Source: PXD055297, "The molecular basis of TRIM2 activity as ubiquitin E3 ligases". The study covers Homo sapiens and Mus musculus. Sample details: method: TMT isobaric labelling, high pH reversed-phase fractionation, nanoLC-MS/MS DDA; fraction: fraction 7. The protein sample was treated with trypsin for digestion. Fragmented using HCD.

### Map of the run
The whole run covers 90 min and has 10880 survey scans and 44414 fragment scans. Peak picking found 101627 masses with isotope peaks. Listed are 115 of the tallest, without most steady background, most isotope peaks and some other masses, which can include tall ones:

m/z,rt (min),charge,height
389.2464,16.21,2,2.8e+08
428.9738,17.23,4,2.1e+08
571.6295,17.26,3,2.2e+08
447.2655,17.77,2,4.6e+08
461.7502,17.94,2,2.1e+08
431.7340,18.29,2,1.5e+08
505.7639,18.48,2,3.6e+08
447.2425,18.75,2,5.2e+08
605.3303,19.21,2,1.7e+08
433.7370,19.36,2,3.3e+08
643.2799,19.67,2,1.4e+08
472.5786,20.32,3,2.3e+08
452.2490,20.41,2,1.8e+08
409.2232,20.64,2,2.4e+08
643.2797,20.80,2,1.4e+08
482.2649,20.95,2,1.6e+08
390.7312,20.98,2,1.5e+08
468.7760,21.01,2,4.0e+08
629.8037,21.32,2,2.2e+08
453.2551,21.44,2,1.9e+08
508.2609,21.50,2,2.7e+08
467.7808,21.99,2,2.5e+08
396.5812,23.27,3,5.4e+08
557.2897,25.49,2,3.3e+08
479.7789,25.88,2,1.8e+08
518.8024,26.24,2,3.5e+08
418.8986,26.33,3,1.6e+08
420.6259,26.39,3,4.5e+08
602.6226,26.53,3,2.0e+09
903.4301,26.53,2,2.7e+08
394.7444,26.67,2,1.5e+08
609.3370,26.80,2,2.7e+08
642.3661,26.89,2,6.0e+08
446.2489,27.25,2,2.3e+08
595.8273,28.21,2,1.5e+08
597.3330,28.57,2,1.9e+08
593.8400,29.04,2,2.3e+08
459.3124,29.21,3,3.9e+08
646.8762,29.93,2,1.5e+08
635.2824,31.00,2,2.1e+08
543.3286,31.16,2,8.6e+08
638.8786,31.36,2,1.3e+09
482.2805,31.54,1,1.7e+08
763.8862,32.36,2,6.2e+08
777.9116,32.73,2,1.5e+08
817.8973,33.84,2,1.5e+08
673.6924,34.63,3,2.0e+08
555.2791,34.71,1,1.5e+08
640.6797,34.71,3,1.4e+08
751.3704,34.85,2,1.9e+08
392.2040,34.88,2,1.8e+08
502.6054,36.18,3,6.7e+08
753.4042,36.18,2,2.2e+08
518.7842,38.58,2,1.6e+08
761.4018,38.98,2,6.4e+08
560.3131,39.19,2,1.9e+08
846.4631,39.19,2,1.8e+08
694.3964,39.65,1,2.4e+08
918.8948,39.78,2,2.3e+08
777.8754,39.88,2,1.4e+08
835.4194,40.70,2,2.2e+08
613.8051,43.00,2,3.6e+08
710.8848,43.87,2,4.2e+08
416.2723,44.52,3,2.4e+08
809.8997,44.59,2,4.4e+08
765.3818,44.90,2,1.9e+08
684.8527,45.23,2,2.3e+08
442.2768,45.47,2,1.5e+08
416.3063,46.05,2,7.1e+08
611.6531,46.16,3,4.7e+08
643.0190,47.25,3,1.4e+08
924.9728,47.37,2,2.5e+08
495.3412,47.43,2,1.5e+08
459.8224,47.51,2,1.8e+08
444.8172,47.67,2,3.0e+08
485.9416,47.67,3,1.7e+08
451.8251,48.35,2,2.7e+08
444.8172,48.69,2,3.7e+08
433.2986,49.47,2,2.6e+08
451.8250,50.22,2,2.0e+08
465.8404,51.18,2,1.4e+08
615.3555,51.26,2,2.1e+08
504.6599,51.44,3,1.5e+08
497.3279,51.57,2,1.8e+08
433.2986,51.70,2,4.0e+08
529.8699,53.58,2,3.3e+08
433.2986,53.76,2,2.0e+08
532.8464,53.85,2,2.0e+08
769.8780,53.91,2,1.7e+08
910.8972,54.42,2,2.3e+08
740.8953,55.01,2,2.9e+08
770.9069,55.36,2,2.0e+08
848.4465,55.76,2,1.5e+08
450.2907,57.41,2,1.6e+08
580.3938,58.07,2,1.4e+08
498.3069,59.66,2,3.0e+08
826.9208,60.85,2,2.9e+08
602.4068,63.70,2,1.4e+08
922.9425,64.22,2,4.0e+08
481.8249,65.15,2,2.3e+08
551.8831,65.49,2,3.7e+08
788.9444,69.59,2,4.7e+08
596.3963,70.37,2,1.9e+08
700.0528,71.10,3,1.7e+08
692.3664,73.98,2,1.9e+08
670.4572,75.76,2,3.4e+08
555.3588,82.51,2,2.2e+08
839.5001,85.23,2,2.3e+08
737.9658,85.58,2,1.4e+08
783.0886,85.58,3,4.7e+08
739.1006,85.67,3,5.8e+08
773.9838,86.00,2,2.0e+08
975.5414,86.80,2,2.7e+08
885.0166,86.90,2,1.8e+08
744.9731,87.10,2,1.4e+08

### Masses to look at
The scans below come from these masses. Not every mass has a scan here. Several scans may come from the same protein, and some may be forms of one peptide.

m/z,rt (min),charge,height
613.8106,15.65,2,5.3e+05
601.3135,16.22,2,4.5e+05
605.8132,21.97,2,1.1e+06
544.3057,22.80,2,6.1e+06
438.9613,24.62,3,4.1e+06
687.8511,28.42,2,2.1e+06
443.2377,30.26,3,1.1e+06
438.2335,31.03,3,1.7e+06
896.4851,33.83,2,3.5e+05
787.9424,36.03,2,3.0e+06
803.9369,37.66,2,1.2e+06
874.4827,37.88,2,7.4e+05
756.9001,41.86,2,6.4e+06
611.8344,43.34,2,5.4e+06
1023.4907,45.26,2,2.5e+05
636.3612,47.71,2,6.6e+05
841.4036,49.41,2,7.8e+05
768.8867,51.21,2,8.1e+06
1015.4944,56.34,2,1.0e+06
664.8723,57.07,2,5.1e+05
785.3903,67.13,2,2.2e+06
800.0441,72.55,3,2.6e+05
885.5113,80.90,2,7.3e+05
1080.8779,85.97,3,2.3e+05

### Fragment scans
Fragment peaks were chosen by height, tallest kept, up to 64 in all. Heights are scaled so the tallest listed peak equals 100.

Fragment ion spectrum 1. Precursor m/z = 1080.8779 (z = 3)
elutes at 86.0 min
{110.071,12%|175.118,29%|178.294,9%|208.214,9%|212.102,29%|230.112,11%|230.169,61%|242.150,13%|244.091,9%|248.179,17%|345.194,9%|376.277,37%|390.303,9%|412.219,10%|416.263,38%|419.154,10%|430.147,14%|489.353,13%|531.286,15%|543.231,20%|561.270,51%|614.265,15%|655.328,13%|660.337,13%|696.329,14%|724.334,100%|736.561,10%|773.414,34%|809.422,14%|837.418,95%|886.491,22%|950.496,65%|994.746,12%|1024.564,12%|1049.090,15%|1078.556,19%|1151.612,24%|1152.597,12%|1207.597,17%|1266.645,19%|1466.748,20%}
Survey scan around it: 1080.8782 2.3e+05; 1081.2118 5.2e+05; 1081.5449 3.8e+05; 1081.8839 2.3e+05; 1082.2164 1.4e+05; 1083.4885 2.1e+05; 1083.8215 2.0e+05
Identified fragments:
175.12 → y1
416.26 → y3
531.29 → y4
660.34 → y5
773.41 → y6
886.49 → y7
1151.61 → y9
1266.65 → y10
1466.75 → y12
345.19 → b1
561.27 → b3
724.33 → b4
837.42 → b5
950.50 → b6
1078.56 → b7
1207.60 → b8
809.42 → a5
212.10 → PN internal
242.15 → LQ internal
244.09 → EN internal
412.22 → PNLS internal
110.07 → imm H
230.17 → intact tag
Interpretation: [+229.1629]-DSEYLLQENEPNLSLDQHLLEDLQR [near certain]
Source protein: ATP-dependent DNA/RNA helicase DHX36 (Dhx36, Q8VHK9)

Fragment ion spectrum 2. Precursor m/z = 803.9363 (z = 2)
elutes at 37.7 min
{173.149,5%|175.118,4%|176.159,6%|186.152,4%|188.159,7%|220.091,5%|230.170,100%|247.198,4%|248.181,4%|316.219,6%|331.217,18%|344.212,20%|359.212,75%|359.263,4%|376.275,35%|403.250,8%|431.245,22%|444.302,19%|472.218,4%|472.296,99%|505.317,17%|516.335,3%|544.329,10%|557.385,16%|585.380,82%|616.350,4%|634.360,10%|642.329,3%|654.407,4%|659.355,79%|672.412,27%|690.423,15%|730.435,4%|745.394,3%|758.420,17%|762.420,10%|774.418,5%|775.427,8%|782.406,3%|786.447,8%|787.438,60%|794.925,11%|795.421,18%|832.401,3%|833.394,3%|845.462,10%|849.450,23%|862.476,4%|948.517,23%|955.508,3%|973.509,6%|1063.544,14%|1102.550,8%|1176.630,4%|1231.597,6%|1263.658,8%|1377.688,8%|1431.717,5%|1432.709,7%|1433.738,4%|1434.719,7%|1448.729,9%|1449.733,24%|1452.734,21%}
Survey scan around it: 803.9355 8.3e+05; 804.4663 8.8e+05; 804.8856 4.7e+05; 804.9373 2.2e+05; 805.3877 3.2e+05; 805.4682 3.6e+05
Identified fragments:
376.28 → y1
505.32 → y2
634.36 → y3
762.42 → y4
849.45 → y5
948.52 → y6
1063.54 → y7
1176.63 → y8
1263.66 → y9
344.21 → b1
431.25 → b2
544.33 → b3
659.36 → b4
758.42 → b5
845.46 → b6
973.51 → b7
1102.55 → b8
1231.60 → b9
616.35 → y3-H2O
745.39 → y4-NH3
642.33 → b4-NH3
955.51 → b7-H2O
316.22 → a1
403.25 → a2
516.34 → a3
794.93 → parent-H2O 2+
795.42 → parent-NH3 2+
230.17 → intact tag
Interpretation: [+229.1629]-NSLDVSQEEK[+229.1629] [near certain]
Source protein: Chromodomain-helicase-DNA-binding protein 7 (Chd7, A2AJK6)

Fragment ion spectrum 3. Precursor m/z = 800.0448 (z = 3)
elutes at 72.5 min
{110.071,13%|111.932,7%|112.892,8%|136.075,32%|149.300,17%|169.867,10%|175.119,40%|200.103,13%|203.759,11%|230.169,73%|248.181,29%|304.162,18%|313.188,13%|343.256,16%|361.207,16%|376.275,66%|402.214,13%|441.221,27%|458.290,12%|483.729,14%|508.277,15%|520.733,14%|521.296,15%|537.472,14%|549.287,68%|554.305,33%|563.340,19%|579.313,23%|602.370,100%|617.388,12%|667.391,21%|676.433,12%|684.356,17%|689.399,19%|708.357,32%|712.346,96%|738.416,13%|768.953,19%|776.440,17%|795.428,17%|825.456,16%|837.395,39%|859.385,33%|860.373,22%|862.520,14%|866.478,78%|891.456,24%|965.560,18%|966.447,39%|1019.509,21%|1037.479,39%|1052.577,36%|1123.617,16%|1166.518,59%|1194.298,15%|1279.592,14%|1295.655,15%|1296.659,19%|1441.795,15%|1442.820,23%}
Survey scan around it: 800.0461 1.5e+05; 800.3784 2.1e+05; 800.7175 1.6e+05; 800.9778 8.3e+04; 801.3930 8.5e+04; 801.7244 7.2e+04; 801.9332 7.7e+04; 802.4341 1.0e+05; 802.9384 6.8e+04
Identified fragments:
175.12 → y1
304.16 → y2
441.22 → y3
554.31 → y4
667.39 → y5
866.48 → y7
965.56 → y8
1052.58 → y9
1123.62 → y10
1295.66 → y12
402.21 → b2
549.29 → b3
712.35 → b4
859.39 → b5
521.30 → a3
684.36 → a4
313.19 → AQL internal
110.07 → imm H
136.08 → imm Y
230.17 → intact tag
1296.66 → y12 13C
Interpretation: [+229.1629]-DGFYM[+15.9949]EDGDASVAQLLHER [near certain]
Source protein: Chromodomain-helicase-DNA-binding protein 7 (Chd7, A2AJK6)

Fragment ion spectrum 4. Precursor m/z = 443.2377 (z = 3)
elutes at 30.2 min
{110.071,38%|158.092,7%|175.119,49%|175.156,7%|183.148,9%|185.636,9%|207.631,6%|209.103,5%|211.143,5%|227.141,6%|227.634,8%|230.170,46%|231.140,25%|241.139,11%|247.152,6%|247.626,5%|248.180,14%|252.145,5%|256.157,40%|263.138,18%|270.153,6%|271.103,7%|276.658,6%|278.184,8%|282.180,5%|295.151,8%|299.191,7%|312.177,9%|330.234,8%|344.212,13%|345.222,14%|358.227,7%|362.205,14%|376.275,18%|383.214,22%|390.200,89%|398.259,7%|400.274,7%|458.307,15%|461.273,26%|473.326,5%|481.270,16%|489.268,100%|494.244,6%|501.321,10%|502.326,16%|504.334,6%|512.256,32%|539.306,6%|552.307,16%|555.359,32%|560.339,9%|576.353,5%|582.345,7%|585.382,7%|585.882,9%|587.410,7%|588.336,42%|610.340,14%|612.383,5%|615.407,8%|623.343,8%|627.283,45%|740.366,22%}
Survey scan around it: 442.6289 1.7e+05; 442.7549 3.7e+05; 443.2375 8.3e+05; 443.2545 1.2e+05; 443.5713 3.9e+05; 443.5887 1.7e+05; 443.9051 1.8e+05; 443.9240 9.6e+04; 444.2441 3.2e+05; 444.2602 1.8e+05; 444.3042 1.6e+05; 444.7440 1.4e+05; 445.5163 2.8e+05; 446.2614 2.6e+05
Identified fragments:
175.12 → y1
312.18 → y2
383.21 → y3
512.26 → y4
627.28 → y5
740.37 → y6
390.20 → b1
489.27 → b2
588.34 → b3
158.09 → y1-NH3
295.15 → y2-NH3
494.24 → y4-H2O
247.63 → y4-H2O 2+
362.21 → a1
461.27 → a2
560.34 → a3
209.10 → AH internal
110.07 → imm H
230.17 → intact tag
Interpretation: [+229.1629]-C[+57.0215]VVIDEAHR [near certain]
Source protein: Chromodomain-helicase-DNA-binding protein 7 (Chd7, A2AJK6)

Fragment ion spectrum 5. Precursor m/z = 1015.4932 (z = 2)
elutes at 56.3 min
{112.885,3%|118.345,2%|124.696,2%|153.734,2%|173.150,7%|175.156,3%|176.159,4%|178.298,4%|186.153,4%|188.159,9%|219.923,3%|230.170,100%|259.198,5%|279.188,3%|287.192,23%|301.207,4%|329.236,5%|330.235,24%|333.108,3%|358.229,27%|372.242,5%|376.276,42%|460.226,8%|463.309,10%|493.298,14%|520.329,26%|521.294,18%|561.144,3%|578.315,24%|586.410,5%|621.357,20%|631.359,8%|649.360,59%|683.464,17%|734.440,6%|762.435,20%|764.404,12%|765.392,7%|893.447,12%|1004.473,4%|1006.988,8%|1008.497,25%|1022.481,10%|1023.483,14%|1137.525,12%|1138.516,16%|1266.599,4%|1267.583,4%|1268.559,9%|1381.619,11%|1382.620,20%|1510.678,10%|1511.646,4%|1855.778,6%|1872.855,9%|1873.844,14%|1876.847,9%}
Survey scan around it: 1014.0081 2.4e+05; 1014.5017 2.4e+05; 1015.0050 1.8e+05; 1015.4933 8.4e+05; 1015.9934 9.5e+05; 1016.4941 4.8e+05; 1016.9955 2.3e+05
Identified fragments:
376.28 → y1
463.31 → y2
520.33 → y3
764.40 → y5
893.45 → y6
1022.48 → y7
1268.56 → y9
287.19 → b1
358.23 → b2
521.29 → b3
578.32 → b4
649.36 → b5
762.44 → b6
1008.50 → b8
1137.53 → b9
1266.60 → b10
1381.62 → b11
1510.68 → b12
631.36 → y4-H2O
1004.47 → y7-H2O
259.20 → a1
330.24 → a2
493.30 → a3
621.36 → a5
734.44 → a6
1006.99 → parent-NH3 2+
230.17 → intact tag
Interpretation: [+229.1629]-GAYGALMDEEDEGSK[+229.1629] [near certain]
Source protein: Chromodomain-helicase-DNA-binding protein 7 (Chd7, A2AJK6) (or a close relative)

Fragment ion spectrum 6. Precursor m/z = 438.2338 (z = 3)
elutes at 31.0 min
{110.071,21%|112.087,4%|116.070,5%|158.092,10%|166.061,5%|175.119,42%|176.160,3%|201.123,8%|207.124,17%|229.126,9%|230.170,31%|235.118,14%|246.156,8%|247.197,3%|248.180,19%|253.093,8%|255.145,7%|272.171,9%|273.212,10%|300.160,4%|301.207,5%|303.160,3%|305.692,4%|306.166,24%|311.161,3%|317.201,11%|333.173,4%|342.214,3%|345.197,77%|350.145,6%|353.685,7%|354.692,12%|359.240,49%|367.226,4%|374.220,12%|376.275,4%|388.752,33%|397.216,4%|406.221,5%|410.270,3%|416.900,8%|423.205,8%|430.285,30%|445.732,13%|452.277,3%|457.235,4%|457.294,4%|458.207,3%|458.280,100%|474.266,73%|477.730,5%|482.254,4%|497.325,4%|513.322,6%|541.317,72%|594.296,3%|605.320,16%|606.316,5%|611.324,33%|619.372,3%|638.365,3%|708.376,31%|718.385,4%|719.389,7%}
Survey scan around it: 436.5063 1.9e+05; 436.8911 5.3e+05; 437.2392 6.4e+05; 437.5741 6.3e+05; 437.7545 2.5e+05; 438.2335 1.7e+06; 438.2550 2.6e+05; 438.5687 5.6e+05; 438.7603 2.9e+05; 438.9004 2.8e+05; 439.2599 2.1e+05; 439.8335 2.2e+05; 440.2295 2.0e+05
Identified fragments:
175.12 → y1
246.16 → y2
359.24 → y3
474.27 → y4
611.32 → y5
306.17 → y5 2+
708.38 → y6
354.69 → y6 2+
345.20 → b1
458.28 → b2
605.32 → b3
477.73 → b6 2+
158.09 → y1-NH3
229.13 → y2-NH3
342.21 → y3-NH3
457.24 → y4-NH3
594.30 → y5-NH3
541.32 → b3-CH4SO
638.37 → b4-CH4SO
317.20 → a1
430.29 → a2
416.90 → parent-CH4SO 3+
207.12 → PH-CO internal
235.12 → PH internal
253.09 → HD internal
350.15 → PHD internal
110.07 → imm H
112.09 → imm R-NH3
230.17 → intact tag
Interpretation: [+229.1629]-DLM[+15.9949]PHDLAR [near certain]
Source protein: Trifunctional enzyme subunit beta, mitochondrial (Hadhb, Q99JY0)

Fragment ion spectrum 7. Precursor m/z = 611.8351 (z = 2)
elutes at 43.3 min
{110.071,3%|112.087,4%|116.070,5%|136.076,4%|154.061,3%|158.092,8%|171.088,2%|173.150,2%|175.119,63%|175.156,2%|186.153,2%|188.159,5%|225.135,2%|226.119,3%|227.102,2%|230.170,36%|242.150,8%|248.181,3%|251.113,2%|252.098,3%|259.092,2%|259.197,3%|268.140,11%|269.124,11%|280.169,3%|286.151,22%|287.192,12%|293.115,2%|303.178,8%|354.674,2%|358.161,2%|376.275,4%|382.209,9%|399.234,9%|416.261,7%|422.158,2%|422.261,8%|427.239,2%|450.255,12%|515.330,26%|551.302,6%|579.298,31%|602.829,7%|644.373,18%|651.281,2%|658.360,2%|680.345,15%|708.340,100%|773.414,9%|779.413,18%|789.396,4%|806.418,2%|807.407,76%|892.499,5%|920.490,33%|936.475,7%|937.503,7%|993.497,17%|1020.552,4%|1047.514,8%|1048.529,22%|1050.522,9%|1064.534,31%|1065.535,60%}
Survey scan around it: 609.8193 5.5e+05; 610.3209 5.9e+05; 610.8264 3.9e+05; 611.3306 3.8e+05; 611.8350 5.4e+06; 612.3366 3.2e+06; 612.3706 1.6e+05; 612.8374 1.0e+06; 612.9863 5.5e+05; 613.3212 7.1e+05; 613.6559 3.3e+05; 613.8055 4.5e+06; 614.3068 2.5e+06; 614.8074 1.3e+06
Identified fragments:
175.12 → y1
303.18 → y2
416.26 → y3
515.33 → y4
644.37 → y5
773.41 → y6
936.48 → y7
287.19 → b1
450.26 → b2
579.30 → b3
708.34 → b4
807.41 → b5
920.49 → b6
158.09 → y1-NH3
286.15 → y2-NH3
399.23 → y3-NH3
789.40 → b5-H2O
259.20 → a1
422.26 → a2
551.30 → a3
680.35 → a4
779.41 → a5
892.50 → a6
602.83 → parent-H2O 2+
242.15 → LQ internal
259.09 → EE internal
293.12 → YE internal
358.16 → EEV internal
422.16 → YEE internal
112.09 → imm R-NH3
136.08 → imm Y
230.17 → intact tag
Interpretation: [+229.1629]-GYEEVLQR [near certain]
Source protein: Junction-mediating and -regulatory protein (Jmy, Q9QXM1)

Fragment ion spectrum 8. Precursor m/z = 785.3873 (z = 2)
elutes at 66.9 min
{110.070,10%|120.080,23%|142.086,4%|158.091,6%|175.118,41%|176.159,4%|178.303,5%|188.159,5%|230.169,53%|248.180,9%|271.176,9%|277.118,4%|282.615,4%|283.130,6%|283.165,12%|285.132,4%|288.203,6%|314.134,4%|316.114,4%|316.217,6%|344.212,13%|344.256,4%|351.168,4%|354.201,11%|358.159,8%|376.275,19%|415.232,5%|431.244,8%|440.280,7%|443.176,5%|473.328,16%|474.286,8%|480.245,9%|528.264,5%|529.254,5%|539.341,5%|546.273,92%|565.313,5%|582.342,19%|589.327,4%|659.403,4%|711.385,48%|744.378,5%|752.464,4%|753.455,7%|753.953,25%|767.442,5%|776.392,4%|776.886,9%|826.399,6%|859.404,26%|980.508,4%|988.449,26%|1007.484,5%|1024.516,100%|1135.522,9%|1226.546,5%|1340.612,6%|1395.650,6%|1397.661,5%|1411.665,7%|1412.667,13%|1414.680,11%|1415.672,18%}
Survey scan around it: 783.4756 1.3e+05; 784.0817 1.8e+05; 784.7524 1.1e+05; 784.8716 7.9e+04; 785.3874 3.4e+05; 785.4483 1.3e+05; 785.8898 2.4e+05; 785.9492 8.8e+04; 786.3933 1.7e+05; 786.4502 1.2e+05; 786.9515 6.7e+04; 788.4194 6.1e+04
Identified fragments:
175.12 → y1
288.20 → y2
582.34 → y4
711.39 → y5
826.40 → y6
1024.52 → y8
1226.55 → y10
344.21 → b1
431.24 → b2
546.27 → b3
744.38 → b5
859.40 → b6
988.45 → b7
1135.52 → b8
1395.65 → b10
158.09 → y1-NH3
271.18 → y2-NH3
565.31 → y4-NH3
1007.48 → y8-NH3
528.26 → b3-H2O
529.25 → b3-NH3
316.22 → a1
776.39 → parent-H2O 2+
776.89 → parent-NH3 2+
277.12 → EF internal
314.13 → DPT internal
443.18 → PTDE internal
120.08 → imm F
230.17 → intact tag
Interpretation: [+229.1629]-NSDPTDEFFLR [near certain]
Source protein: Collagen alpha-3(VI) chain (Col6a3, E9PWQ3)

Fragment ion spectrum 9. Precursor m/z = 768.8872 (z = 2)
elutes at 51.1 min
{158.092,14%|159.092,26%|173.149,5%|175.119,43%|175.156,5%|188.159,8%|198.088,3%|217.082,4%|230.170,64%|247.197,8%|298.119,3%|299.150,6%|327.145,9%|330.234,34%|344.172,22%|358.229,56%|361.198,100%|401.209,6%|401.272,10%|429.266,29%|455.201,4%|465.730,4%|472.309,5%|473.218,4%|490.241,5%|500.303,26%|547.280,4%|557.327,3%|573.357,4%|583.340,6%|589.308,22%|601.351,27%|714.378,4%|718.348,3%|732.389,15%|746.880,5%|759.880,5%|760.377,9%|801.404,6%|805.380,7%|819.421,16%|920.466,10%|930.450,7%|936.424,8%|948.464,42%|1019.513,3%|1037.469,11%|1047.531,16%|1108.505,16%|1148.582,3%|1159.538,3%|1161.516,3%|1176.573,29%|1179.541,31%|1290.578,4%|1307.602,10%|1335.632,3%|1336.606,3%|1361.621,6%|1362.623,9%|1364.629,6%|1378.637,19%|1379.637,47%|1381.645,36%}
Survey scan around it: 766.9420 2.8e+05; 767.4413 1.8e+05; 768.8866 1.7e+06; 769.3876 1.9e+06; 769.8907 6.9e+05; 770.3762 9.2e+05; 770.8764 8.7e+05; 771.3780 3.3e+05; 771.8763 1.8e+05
Identified fragments:
175.12 → y1
361.20 → y2
490.24 → y3
589.31 → y4
718.35 → y5
805.38 → y6
936.42 → y7
1037.47 → y8
1108.51 → y9
1179.54 → y10
358.23 → b1
429.27 → b2
500.30 → b3
601.35 → b4
732.39 → b5
819.42 → b6
948.46 → b7
1047.53 → b8
1176.57 → b9
158.09 → y1-NH3
344.17 → y2-NH3
473.22 → y3-NH3
583.34 → b4-H2O
714.38 → b5-H2O
801.40 → b6-H2O
930.45 → b7-H2O
1159.54 → b9-NH3
330.23 → a1
401.27 → a2
472.31 → a3
573.36 → a4
920.47 → a7
1148.58 → a9
759.88 → parent-H2O 2+
760.38 → parent-NH3 2+
217.08 → SE internal
159.09 → imm W
230.17 → intact tag
Interpretation: [+229.1629]-QAATMSEVEWR [near certain]
Source protein: Signal recognition particle subunit SRP68 (Srp68, Q8BMA6)

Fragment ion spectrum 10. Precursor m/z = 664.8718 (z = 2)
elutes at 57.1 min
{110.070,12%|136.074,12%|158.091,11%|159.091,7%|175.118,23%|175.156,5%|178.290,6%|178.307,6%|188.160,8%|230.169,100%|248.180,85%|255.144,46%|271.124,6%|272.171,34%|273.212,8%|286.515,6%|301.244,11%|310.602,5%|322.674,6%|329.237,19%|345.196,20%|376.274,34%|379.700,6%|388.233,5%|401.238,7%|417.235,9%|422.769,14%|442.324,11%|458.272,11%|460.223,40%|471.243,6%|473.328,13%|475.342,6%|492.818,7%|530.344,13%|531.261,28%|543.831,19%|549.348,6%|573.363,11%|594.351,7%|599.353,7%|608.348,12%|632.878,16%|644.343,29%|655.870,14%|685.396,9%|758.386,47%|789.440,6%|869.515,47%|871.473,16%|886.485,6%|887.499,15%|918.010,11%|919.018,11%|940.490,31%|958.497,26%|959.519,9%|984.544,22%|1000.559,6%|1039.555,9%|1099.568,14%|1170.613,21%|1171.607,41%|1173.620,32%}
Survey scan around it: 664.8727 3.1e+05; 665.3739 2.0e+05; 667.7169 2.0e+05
Identified fragments:
175.12 → y1
272.17 → y2
458.27 → y4
685.40 → y6
869.52 → y8
984.54 → y9
345.20 → b1
460.22 → b2
531.26 → b3
644.34 → b4
758.39 → b5
871.47 → b6
958.50 → b7
158.09 → y1-NH3
255.14 → y2-NH3
940.49 → b7-H2O
1039.56 → b8-H2O
655.87 → parent-H2O 2+
230.17 → intact tag
Interpretation: [+229.1629]-DDALNLSVPR [near certain]
Source protein: Chromodomain-helicase-DNA-binding protein 7 (Chd7, A2AJK6)

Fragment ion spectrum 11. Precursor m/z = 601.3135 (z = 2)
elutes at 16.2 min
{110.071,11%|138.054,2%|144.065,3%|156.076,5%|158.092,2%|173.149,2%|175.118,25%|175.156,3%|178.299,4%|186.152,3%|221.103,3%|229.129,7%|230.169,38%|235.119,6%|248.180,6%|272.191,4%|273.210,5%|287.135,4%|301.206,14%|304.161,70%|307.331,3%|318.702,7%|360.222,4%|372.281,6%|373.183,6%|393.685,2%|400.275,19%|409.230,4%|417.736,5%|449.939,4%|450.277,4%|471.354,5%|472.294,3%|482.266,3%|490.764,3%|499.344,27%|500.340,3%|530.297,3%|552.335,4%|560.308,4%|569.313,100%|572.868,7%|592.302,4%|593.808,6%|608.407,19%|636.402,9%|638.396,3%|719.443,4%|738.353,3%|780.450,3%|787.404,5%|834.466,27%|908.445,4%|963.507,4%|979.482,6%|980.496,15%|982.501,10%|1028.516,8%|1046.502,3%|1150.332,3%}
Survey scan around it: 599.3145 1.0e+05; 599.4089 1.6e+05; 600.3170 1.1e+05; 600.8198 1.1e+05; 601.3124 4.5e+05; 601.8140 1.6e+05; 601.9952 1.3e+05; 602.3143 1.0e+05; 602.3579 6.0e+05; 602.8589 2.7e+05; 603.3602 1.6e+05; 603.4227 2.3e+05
Identified fragments:
175.12 → y1
304.16 → y2
301.21 → b1
400.28 → b2
499.34 → b3
636.40 → b4
318.70 → b4 2+
158.09 → y1-NH3
287.14 → y2-NH3
738.35 → y6-CH4SO
719.44 → b5-CH4SO
834.47 → b6-CH4SO
963.51 → b7-CH4SO
273.21 → a1
372.28 → a2
471.35 → a3
608.41 → a4
569.31 → parent-CH4SO 2+
592.30 → parent-H2O 2+
110.07 → imm H
230.17 → intact tag
Interpretation: [+229.1629]-AVVHM[+15.9949]DER [near certain]
Source protein: ATP-dependent DNA/RNA helicase DHX36 (Dhx36, Q8VHK9)

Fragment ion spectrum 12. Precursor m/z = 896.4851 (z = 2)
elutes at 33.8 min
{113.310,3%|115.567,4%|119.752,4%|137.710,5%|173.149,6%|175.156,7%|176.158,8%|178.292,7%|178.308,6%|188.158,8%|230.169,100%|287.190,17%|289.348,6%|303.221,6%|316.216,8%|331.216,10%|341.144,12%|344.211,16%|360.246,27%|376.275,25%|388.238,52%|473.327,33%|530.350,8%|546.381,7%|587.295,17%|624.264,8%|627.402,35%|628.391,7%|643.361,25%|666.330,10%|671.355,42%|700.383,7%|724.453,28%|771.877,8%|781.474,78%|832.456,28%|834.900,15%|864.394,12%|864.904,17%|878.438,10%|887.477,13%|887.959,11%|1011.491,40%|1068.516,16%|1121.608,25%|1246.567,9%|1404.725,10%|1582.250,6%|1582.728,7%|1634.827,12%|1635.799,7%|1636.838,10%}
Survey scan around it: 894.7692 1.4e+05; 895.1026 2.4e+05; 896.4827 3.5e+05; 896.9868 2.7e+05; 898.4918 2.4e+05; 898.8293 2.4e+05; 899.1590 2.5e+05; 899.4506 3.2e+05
Identified fragments:
376.28 → y1
473.33 → y2
530.35 → y3
627.40 → y4
724.45 → y5
781.47 → y6
1121.61 → y10
1404.73 → y13
287.19 → b1
388.24 → b2
671.36 → b5
1011.49 → b9
1068.52 → b10
360.25 → a2
643.36 → a5
887.48 → parent-H2O 2+
341.14 → GEPG internal
230.17 → intact tag
Interpretation: [+229.1629]-GTPGEPGADGPPGPK[+229.1629] [near certain]
Source protein: Collagen alpha-3(VI) chain (Col6a3, E9PWQ3)

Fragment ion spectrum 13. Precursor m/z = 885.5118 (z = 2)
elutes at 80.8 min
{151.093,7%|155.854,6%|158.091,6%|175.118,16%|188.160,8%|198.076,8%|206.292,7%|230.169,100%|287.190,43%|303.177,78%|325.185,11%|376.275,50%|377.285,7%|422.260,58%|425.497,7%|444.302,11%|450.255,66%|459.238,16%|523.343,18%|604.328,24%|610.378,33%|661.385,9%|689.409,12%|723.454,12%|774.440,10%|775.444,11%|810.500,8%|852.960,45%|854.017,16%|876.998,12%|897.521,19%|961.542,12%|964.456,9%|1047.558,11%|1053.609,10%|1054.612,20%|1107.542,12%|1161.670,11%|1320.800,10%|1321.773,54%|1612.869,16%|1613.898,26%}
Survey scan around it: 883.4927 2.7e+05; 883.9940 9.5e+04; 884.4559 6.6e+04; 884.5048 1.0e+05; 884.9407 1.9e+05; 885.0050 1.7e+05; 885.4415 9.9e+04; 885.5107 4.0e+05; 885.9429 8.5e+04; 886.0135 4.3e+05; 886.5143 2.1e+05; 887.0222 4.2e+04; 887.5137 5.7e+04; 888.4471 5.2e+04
Identified fragments:
376.28 → y1
523.34 → y2
610.38 → y3
723.45 → y4
810.50 → y5
897.52 → y6
1053.61 → y8
287.19 → b1
450.26 → b2
604.33 → b4
774.44 → b6
1047.56 → b9
422.26 → a2
877.00 → parent-NH3 2+
325.19 → PGLG internal
230.17 → intact tag
Interpretation: [+229.1629]-GYPGLGVSSLSFK[+229.1629] [near certain]
Source protein: tRNA (34-2'-O)-methyltransferase regulator WDR6 (Wdr6, Q99ME2)

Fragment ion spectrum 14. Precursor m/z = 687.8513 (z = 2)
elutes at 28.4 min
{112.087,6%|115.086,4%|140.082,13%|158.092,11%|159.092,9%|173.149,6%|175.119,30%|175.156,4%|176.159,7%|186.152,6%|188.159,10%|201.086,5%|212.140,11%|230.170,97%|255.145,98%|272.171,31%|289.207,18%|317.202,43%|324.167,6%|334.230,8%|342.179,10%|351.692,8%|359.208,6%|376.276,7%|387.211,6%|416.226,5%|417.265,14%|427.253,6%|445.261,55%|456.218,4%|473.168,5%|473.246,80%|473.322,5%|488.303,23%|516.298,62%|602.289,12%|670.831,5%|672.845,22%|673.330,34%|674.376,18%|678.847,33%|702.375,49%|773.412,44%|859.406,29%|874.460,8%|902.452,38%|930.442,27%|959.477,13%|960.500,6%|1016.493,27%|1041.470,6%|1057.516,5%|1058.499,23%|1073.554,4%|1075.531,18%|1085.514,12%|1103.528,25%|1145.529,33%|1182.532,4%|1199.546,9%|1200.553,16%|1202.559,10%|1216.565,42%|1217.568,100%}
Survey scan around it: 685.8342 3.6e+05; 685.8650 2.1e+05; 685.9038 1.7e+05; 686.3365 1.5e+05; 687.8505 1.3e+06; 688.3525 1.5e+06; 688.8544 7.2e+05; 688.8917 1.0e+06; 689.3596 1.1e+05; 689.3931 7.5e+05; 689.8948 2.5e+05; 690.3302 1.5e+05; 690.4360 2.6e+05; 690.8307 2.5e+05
Identified fragments:
175.12 → y1
272.17 → y2
416.23 → y4
473.25 → y5
602.29 → y6
673.33 → y7
859.41 → y8
930.44 → y9
1058.50 → y10
317.20 → b1
445.26 → b2
516.30 → b3
702.38 → b4
773.41 → b5
902.45 → b6
959.48 → b7
1016.49 → b8
1103.53 → b9
158.09 → y1-NH3
255.15 → y2-NH3
342.18 → y3-NH3
456.22 → y5-NH3
1041.47 → y10-NH3
427.25 → b2-H2O
1085.51 → b9-H2O
289.21 → a1
417.27 → a2
488.30 → a3
874.46 → a6
1075.53 → a9
678.85 → parent-H2O 2+
201.09 → AE internal
112.09 → imm R-NH3
159.09 → imm W
230.17 → intact tag
Interpretation: [+229.1629]-SQAWAEGGSPR [near certain]
Source protein: Junction-mediating and -regulatory protein (Jmy, Q9QXM1)

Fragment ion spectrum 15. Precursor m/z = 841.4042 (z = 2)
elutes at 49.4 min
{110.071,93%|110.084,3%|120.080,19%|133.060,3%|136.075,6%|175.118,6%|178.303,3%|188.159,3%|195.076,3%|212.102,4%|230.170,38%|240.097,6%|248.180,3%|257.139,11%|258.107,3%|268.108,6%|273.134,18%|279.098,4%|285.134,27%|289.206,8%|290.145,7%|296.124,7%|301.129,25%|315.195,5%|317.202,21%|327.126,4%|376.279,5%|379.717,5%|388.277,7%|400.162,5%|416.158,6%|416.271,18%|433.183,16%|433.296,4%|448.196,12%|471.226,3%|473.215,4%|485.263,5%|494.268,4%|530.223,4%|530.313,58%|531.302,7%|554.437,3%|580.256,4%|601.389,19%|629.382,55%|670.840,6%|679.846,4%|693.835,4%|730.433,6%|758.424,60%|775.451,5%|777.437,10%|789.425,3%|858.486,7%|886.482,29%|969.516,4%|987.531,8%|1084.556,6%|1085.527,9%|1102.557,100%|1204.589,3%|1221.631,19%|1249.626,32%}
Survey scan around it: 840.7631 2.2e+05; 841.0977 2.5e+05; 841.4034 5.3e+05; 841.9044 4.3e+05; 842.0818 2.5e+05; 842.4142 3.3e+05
Identified fragments:
133.06 → y1
296.12 → y2
433.18 → y3
580.26 → y4
317.20 → b1
416.27 → b2
530.31 → b3
629.38 → b4
758.42 → b5
886.48 → b6
987.53 → b7
1102.56 → b8
1249.63 → b9
279.10 → y2-NH3
416.16 → y3-NH3
969.52 → b7-H2O
1084.56 → b8-H2O
1085.53 → b8-NH3
289.21 → a1
388.28 → a2
601.39 → a4
730.43 → a5
858.49 → a6
1221.63 → a9
240.10 → EQ-H2O internal
257.14 → FH-CO internal
258.11 → EQ internal
273.13 → HY-CO internal
285.13 → FH internal
301.13 → HY internal
400.16 → DFH internal
448.20 → FHY internal
110.07 → imm H
120.08 → imm F
136.08 → imm Y
230.17 → intact tag
Interpretation: [+229.1629]-SVNVEQTDFHYN [near certain]
Source protein: ATP-dependent DNA/RNA helicase DHX36 (Dhx36, Q8VHK9)

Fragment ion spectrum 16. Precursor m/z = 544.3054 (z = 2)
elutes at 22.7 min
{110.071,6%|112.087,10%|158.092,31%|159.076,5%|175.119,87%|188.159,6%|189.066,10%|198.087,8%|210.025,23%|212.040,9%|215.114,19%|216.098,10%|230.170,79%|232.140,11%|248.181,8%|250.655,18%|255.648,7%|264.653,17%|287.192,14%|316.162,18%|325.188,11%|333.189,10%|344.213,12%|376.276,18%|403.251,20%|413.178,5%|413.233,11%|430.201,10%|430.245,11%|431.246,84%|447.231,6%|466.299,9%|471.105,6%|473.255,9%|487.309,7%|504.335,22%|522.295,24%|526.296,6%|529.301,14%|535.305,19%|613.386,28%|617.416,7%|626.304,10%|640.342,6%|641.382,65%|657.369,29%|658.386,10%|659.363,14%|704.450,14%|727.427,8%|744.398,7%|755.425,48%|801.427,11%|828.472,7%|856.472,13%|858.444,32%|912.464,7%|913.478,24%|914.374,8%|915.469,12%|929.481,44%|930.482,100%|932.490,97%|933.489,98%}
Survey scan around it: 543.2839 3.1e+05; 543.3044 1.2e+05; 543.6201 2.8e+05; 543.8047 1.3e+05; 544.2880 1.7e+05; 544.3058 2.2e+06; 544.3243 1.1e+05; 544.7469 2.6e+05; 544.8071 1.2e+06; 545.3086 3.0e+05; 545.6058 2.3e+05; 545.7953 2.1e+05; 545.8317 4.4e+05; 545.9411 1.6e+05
Identified fragments:
175.12 → y1
232.14 → y2
333.19 → y3
447.23 → y4
657.37 → y6
744.40 → y7
801.43 → y8
287.19 → b1
344.21 → b2
431.25 → b3
641.38 → b5
755.43 → b6
856.47 → b7
158.09 → y1-NH3
215.11 → y2-NH3
316.16 → y3-NH3
430.20 → y4-NH3
640.34 → y6-NH3
413.23 → b3-H2O
403.25 → a3
613.39 → a5
727.43 → a6
828.47 → a7
535.31 → parent-H2O 2+
325.19 → PLN internal
112.09 → imm R-NH3
230.17 → intact tag
Interpretation: [+229.1629]-GGSPLNTGR [near certain]
Source protein: Collagen alpha-3(VI) chain (Col6a3, E9PWQ3)

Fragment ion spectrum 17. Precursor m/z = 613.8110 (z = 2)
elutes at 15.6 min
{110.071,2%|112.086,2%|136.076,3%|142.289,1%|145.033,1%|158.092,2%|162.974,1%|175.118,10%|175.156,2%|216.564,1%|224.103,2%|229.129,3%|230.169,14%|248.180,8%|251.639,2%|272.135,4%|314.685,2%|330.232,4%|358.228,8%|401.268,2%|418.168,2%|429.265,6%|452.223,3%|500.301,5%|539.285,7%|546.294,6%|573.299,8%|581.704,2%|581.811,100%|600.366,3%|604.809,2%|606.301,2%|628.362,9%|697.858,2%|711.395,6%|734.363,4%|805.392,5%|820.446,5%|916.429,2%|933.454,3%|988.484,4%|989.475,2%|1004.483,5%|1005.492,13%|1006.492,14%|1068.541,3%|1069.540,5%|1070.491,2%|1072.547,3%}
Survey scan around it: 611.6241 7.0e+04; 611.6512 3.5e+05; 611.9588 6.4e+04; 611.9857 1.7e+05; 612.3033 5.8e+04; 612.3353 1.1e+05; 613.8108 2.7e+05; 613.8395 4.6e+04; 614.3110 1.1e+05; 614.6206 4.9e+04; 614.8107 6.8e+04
Identified fragments:
175.12 → y1
452.22 → y3
358.23 → b1
429.27 → b2
500.30 → b3
628.36 → b4
158.09 → y1-NH3
272.14 → y2-NH3
805.39 → y7-CH4SO
711.40 → b5-CH4SO
330.23 → a1
401.27 → a2
600.37 → a4
581.81 → parent-CH4SO 2+
604.81 → parent-H2O 2+
112.09 → imm R-NH3
136.08 → imm Y
230.17 → intact tag
Interpretation: [+229.1629]-QAAQM[+15.9949]YNR [near certain]
Source protein: FRY like transcription coactivator (Fryl, F8VQ05)

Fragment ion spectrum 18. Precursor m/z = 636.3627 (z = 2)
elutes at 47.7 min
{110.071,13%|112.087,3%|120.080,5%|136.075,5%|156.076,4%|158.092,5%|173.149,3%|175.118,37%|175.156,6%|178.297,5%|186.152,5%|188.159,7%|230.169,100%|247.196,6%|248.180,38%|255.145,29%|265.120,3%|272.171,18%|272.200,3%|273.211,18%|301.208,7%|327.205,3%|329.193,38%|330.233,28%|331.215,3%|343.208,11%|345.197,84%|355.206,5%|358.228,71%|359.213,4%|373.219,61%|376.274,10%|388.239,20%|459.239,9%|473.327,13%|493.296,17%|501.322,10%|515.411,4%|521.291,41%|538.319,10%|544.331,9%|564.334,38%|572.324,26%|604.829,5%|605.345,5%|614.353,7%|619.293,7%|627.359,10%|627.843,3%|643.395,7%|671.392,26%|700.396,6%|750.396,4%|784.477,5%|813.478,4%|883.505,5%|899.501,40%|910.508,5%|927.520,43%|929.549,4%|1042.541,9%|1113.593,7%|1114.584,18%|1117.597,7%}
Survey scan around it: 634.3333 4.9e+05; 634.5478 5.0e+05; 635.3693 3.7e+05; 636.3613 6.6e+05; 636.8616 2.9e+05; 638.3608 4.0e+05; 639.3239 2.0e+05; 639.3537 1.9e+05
Identified fragments:
175.12 → y1
272.17 → y2
373.22 → y3
700.40 → y6
813.48 → y7
927.52 → y8
345.20 → b1
459.24 → b2
572.32 → b3
671.39 → b4
784.48 → b5
899.50 → b6
158.09 → y1-NH3
255.15 → y2-NH3
355.21 → y3-H2O
544.33 → a3
643.40 → a4
627.36 → parent-H2O 2+
627.84 → parent-NH3 2+
112.09 → imm R-NH3
230.17 → intact tag
Interpretation: [+229.1629]-N[+0.9840]NLVIDTPR [near certain]
Source protein: Chromodomain-helicase-DNA-binding protein 7 (Chd7, A2AJK6) (or a close relative)

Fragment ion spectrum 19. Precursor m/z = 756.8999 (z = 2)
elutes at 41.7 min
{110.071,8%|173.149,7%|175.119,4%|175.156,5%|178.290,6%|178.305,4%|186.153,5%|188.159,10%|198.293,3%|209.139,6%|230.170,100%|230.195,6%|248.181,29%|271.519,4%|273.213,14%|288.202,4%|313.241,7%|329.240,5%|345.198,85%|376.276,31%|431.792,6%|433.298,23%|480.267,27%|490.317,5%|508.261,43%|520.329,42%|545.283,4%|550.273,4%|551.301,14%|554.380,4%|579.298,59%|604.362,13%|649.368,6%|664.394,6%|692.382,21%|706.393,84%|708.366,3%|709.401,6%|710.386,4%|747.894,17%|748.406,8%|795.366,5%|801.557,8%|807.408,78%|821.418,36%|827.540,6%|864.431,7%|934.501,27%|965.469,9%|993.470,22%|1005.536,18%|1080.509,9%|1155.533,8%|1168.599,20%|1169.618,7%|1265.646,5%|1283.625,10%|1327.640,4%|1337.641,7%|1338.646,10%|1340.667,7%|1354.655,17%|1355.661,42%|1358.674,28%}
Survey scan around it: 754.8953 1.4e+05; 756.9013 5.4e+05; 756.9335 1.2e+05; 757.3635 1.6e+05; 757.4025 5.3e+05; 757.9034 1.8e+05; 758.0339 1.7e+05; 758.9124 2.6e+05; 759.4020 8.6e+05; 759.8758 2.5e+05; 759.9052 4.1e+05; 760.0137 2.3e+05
Identified fragments:
376.28 → y1
433.30 → y2
520.33 → y3
649.37 → y4
706.39 → y5
821.42 → y6
934.50 → y7
1005.54 → y8
1168.60 → y9
345.20 → b1
508.26 → b2
579.30 → b3
692.38 → b4
807.41 → b5
864.43 → b6
993.47 → b7
1080.51 → b8
480.27 → a2
551.30 → a3
747.89 → parent-H2O 2+
230.17 → intact tag
Interpretation: [+229.1629]-DYALDGESGK[+229.1629] [near certain]
Source protein: Signal recognition particle subunit SRP68 (Srp68, Q8BMA6)

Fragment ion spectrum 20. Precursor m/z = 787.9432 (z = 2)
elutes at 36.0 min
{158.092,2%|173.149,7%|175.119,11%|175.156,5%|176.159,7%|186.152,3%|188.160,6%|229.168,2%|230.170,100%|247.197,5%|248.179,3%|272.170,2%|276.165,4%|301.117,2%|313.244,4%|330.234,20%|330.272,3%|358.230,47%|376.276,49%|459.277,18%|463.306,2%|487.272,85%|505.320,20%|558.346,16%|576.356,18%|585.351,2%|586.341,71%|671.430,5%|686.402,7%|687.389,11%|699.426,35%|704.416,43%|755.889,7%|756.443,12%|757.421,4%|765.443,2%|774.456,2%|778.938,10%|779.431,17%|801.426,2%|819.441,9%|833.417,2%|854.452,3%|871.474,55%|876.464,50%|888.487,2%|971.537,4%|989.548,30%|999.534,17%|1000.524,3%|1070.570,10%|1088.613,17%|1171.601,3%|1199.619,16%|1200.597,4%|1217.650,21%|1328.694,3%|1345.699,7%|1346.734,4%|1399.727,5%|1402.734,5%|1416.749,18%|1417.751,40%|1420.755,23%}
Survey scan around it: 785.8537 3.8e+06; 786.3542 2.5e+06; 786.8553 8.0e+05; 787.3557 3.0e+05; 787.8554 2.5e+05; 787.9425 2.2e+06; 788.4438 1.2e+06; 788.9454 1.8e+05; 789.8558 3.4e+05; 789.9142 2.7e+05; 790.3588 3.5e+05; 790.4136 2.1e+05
Identified fragments:
376.28 → y1
505.32 → y2
576.36 → y3
704.42 → y4
819.44 → y5
876.46 → y6
989.55 → y7
1088.61 → y8
1217.65 → y9
358.23 → b1
487.27 → b2
586.34 → b3
699.43 → b4
756.44 → b5
871.47 → b6
999.53 → b7
1070.57 → b8
1199.62 → b9
686.40 → y4-H2O
687.39 → y4-NH3
801.43 → y5-H2O
971.54 → y7-H2O
854.45 → b6-NH3
330.23 → a1
459.28 → a2
558.35 → a3
671.43 → a4
778.94 → parent-H2O 2+
779.43 → parent-NH3 2+
301.12 → GDQ internal
230.17 → intact tag
Interpretation: [+229.1629]-QEVIGDQAEK[+229.1629] [near certain]
Source protein: Chromodomain-helicase-DNA-binding protein 7 (Chd7, A2AJK6) (or a close relative)

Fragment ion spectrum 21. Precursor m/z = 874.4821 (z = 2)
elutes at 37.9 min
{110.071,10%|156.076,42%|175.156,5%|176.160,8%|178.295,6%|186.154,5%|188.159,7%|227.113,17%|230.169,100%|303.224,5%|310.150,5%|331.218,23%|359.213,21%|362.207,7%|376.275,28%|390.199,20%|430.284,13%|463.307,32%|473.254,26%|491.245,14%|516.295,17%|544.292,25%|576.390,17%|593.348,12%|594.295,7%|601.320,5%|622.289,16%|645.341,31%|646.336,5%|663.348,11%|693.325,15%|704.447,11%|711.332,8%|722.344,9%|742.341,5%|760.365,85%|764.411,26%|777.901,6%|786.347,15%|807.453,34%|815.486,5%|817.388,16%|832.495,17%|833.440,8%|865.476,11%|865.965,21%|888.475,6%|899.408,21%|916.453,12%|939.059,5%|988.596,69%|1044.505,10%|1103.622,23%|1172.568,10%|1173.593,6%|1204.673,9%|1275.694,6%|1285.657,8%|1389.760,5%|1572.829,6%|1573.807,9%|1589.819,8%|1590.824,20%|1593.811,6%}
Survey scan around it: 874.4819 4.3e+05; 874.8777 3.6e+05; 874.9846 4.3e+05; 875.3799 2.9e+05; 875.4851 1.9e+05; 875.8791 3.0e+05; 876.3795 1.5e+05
Identified fragments:
376.28 → y1
463.31 → y2
576.39 → y3
704.45 → y4
832.50 → y5
988.60 → y7
1103.62 → y8
1204.67 → y9
1275.69 → y10
1389.76 → y11
359.21 → b1
473.25 → b2
544.29 → b3
645.34 → b4
760.37 → b5
817.39 → b6
916.45 → b7
1044.51 → b8
1172.57 → b9
1285.66 → b10
815.49 → y5-NH3
331.22 → a1
516.30 → a3
865.48 → parent-H2O 2+
865.97 → parent-NH3 2+
230.17 → intact tag
Interpretation: [+229.1629]-ENATN[+0.9840]GVQQLSK[+229.1629] [near certain]
Source protein: Chromodomain-helicase-DNA-binding protein 7 (Chd7, A2AJK6)

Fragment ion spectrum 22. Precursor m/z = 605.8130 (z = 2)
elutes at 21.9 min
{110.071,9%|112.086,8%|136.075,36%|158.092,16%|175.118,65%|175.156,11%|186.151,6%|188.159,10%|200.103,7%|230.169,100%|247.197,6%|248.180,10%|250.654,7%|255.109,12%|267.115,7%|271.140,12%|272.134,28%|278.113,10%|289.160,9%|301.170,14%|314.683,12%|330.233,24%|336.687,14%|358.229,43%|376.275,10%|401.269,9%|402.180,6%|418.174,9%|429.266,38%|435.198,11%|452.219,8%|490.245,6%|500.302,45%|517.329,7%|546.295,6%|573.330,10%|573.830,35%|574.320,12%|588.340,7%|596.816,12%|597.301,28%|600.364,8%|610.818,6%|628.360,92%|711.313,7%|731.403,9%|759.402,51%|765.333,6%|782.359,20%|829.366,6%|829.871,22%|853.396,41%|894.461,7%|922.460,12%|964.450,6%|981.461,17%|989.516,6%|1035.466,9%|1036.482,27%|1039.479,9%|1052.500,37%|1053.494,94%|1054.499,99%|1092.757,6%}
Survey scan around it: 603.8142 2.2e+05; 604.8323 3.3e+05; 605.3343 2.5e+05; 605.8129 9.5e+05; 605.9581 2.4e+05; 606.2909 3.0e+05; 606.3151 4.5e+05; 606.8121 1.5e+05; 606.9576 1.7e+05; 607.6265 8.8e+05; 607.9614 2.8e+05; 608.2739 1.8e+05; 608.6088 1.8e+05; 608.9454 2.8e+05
Relative to scan 17, the neutral mass is about 16.00 Da lighter. The peaks in common include that scan's b1, b2, b3, b4, y1 and y3.
Identified fragments:
175.12 → y1
289.16 → y2
452.22 → y3
711.31 → y5
782.36 → y6
853.40 → y7
358.23 → b1
429.27 → b2
500.30 → b3
628.36 → b4
759.40 → b5
922.46 → b6
158.09 → y1-NH3
272.13 → y2-NH3
435.20 → y3-NH3
765.33 → y6-NH3
330.23 → a1
401.27 → a2
600.36 → a4
731.40 → a5
597.30 → parent-NH3 2+
200.10 → AQ internal
271.14 → AAQ internal
278.11 → YN internal
402.18 → AAQM internal
112.09 → imm R-NH3
136.08 → imm Y
230.17 → intact tag
Interpretation: [+229.1629]-QAAQMYNR [near certain]
Source protein: FRY like transcription coactivator (Fryl, F8VQ05)

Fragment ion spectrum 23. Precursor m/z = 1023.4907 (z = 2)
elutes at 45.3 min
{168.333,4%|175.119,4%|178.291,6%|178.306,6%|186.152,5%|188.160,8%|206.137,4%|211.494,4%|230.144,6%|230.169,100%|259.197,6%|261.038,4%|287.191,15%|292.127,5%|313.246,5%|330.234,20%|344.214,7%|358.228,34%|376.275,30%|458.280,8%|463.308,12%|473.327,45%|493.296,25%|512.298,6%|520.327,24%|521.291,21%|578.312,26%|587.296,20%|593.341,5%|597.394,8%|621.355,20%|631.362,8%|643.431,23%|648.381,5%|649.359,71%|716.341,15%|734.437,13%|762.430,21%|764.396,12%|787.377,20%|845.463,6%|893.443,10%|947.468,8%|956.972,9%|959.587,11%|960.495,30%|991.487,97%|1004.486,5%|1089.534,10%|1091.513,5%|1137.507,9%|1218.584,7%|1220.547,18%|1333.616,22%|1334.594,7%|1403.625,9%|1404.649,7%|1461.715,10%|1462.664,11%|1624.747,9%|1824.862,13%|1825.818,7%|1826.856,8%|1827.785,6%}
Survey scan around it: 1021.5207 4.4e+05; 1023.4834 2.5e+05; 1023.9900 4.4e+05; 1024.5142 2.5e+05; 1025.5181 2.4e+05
Against scan 5, this peptide measures about 15.99 Da heavier. Recurring here: scan 5's b3, b4, b6, y1, y2, y3, y5 and y6.
Identified fragments:
376.28 → y1
463.31 → y2
520.33 → y3
764.40 → y5
893.44 → y6
1137.51 → y8
287.19 → b1
358.23 → b2
521.29 → b3
578.31 → b4
762.43 → b6
631.36 → y4-H2O
1220.55 → y9-CH4SO
1624.75 → y13-CH4SO
960.50 → b8-CH4SO
1089.53 → b9-CH4SO
1218.58 → b10-CH4SO
1333.62 → b11-CH4SO
259.20 → a1
330.23 → a2
493.30 → a3
734.44 → a6
991.49 → parent-CH4SO 2+
292.13 → AYG internal
230.17 → intact tag
Interpretation: [+229.1629]-GAYGALM[+15.9949]DEEDEGSK[+229.1629] [near certain]
Source protein: Chromodomain-helicase-DNA-binding protein 7 (Chd7, A2AJK6) (or a close relative)

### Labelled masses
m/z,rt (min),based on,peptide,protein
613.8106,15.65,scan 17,[+229.1629]-QAAQM[+15.9949]YNR,Fryl
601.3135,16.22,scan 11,[+229.1629]-AVVHM[+15.9949]DER,Dhx36
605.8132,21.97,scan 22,[+229.1629]-QAAQMYNR,Fryl
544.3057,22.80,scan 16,[+229.1629]-GGSPLNTGR,Col6a3
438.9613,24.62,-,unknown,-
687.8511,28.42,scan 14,[+229.1629]-SQAWAEGGSPR,Jmy
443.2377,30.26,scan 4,[+229.1629]-C[+57.0215]VVIDEAHR,Chd7
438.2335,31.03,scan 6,[+229.1629]-DLM[+15.9949]PHDLAR,Hadhb
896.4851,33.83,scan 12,[+229.1629]-GTPGEPGADGPPGPK[+229.1629],Col6a3
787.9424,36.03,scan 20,[+229.1629]-QEVIGDQAEK[+229.1629],Chd7 (or a close relative)
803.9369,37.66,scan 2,[+229.1629]-NSLDVSQEEK[+229.1629],Chd7
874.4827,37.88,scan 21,[+229.1629]-ENATN[+0.9840]GVQQLSK[+229.1629],Chd7
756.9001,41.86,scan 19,[+229.1629]-DYALDGESGK[+229.1629],Srp68
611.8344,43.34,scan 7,[+229.1629]-GYEEVLQR,Jmy
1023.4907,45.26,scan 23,[+229.1629]-GAYGALM[+15.9949]DEEDEGSK[+229.1629],Chd7 (or a close relative)
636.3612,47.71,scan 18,[+229.1629]-N[+0.9840]NLVIDTPR,Chd7 (or a close relative)
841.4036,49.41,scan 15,[+229.1629]-SVNVEQTDFHYN,Dhx36
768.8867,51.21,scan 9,[+229.1629]-QAATMSEVEWR,Srp68
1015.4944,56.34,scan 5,[+229.1629]-GAYGALMDEEDEGSK[+229.1629],Chd7 (or a close relative)
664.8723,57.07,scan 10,[+229.1629]-DDALNLSVPR,Chd7
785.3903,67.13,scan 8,[+229.1629]-NSDPTDEFFLR,Col6a3
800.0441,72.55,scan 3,[+229.1629]-DGFYM[+15.9949]EDGDASVAQLLHER,Chd7
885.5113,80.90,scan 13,[+229.1629]-GYPGLGVSSLSFK[+229.1629],Wdr6
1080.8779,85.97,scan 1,[+229.1629]-DSEYLLQENEPNLSLDQHLLEDLQR,Dhx36

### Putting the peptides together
- Scans 1, 11 and 15: 3 peptides of ATP-dependent DNA/RNA helicase DHX36 (Dhx36, Q8VHK9). These scans cover residues 76-83, 159-183 and 866-877 of its 1001 residues.
- Scans 2, 3, 4, 5, 10, 18, 20, 21 and 23: 8 peptides of Chromodomain-helicase-DNA-binding protein 7 (Chd7, A2AJK6). These scans cover residues 625-634, 1091-1099, 1436-1447, 1457-1471, 1539-1547, 1740-1749, 2274-2292 and 2378-2387 of its 2986 residues. 3 of the peptides could also come from a close relative.
- Scans 7 and 14: 2 peptides of Junction-mediating and -regulatory protein (Jmy, Q9QXM1). These scans cover residues 100-110 and 321-328 of its 983 residues.
- Scans 8, 12 and 16: 3 peptides of Collagen alpha-3(VI) chain (Col6a3, E9PWQ3). These scans cover residues 1507-1515, 1681-1691 and 2320-2334 of its 3284 residues.
- Scans 9 and 19: 2 peptides of Signal recognition particle subunit SRP68 (Srp68, Q8BMA6). These scans cover residues 288-298 and 362-371 of its 625 residues.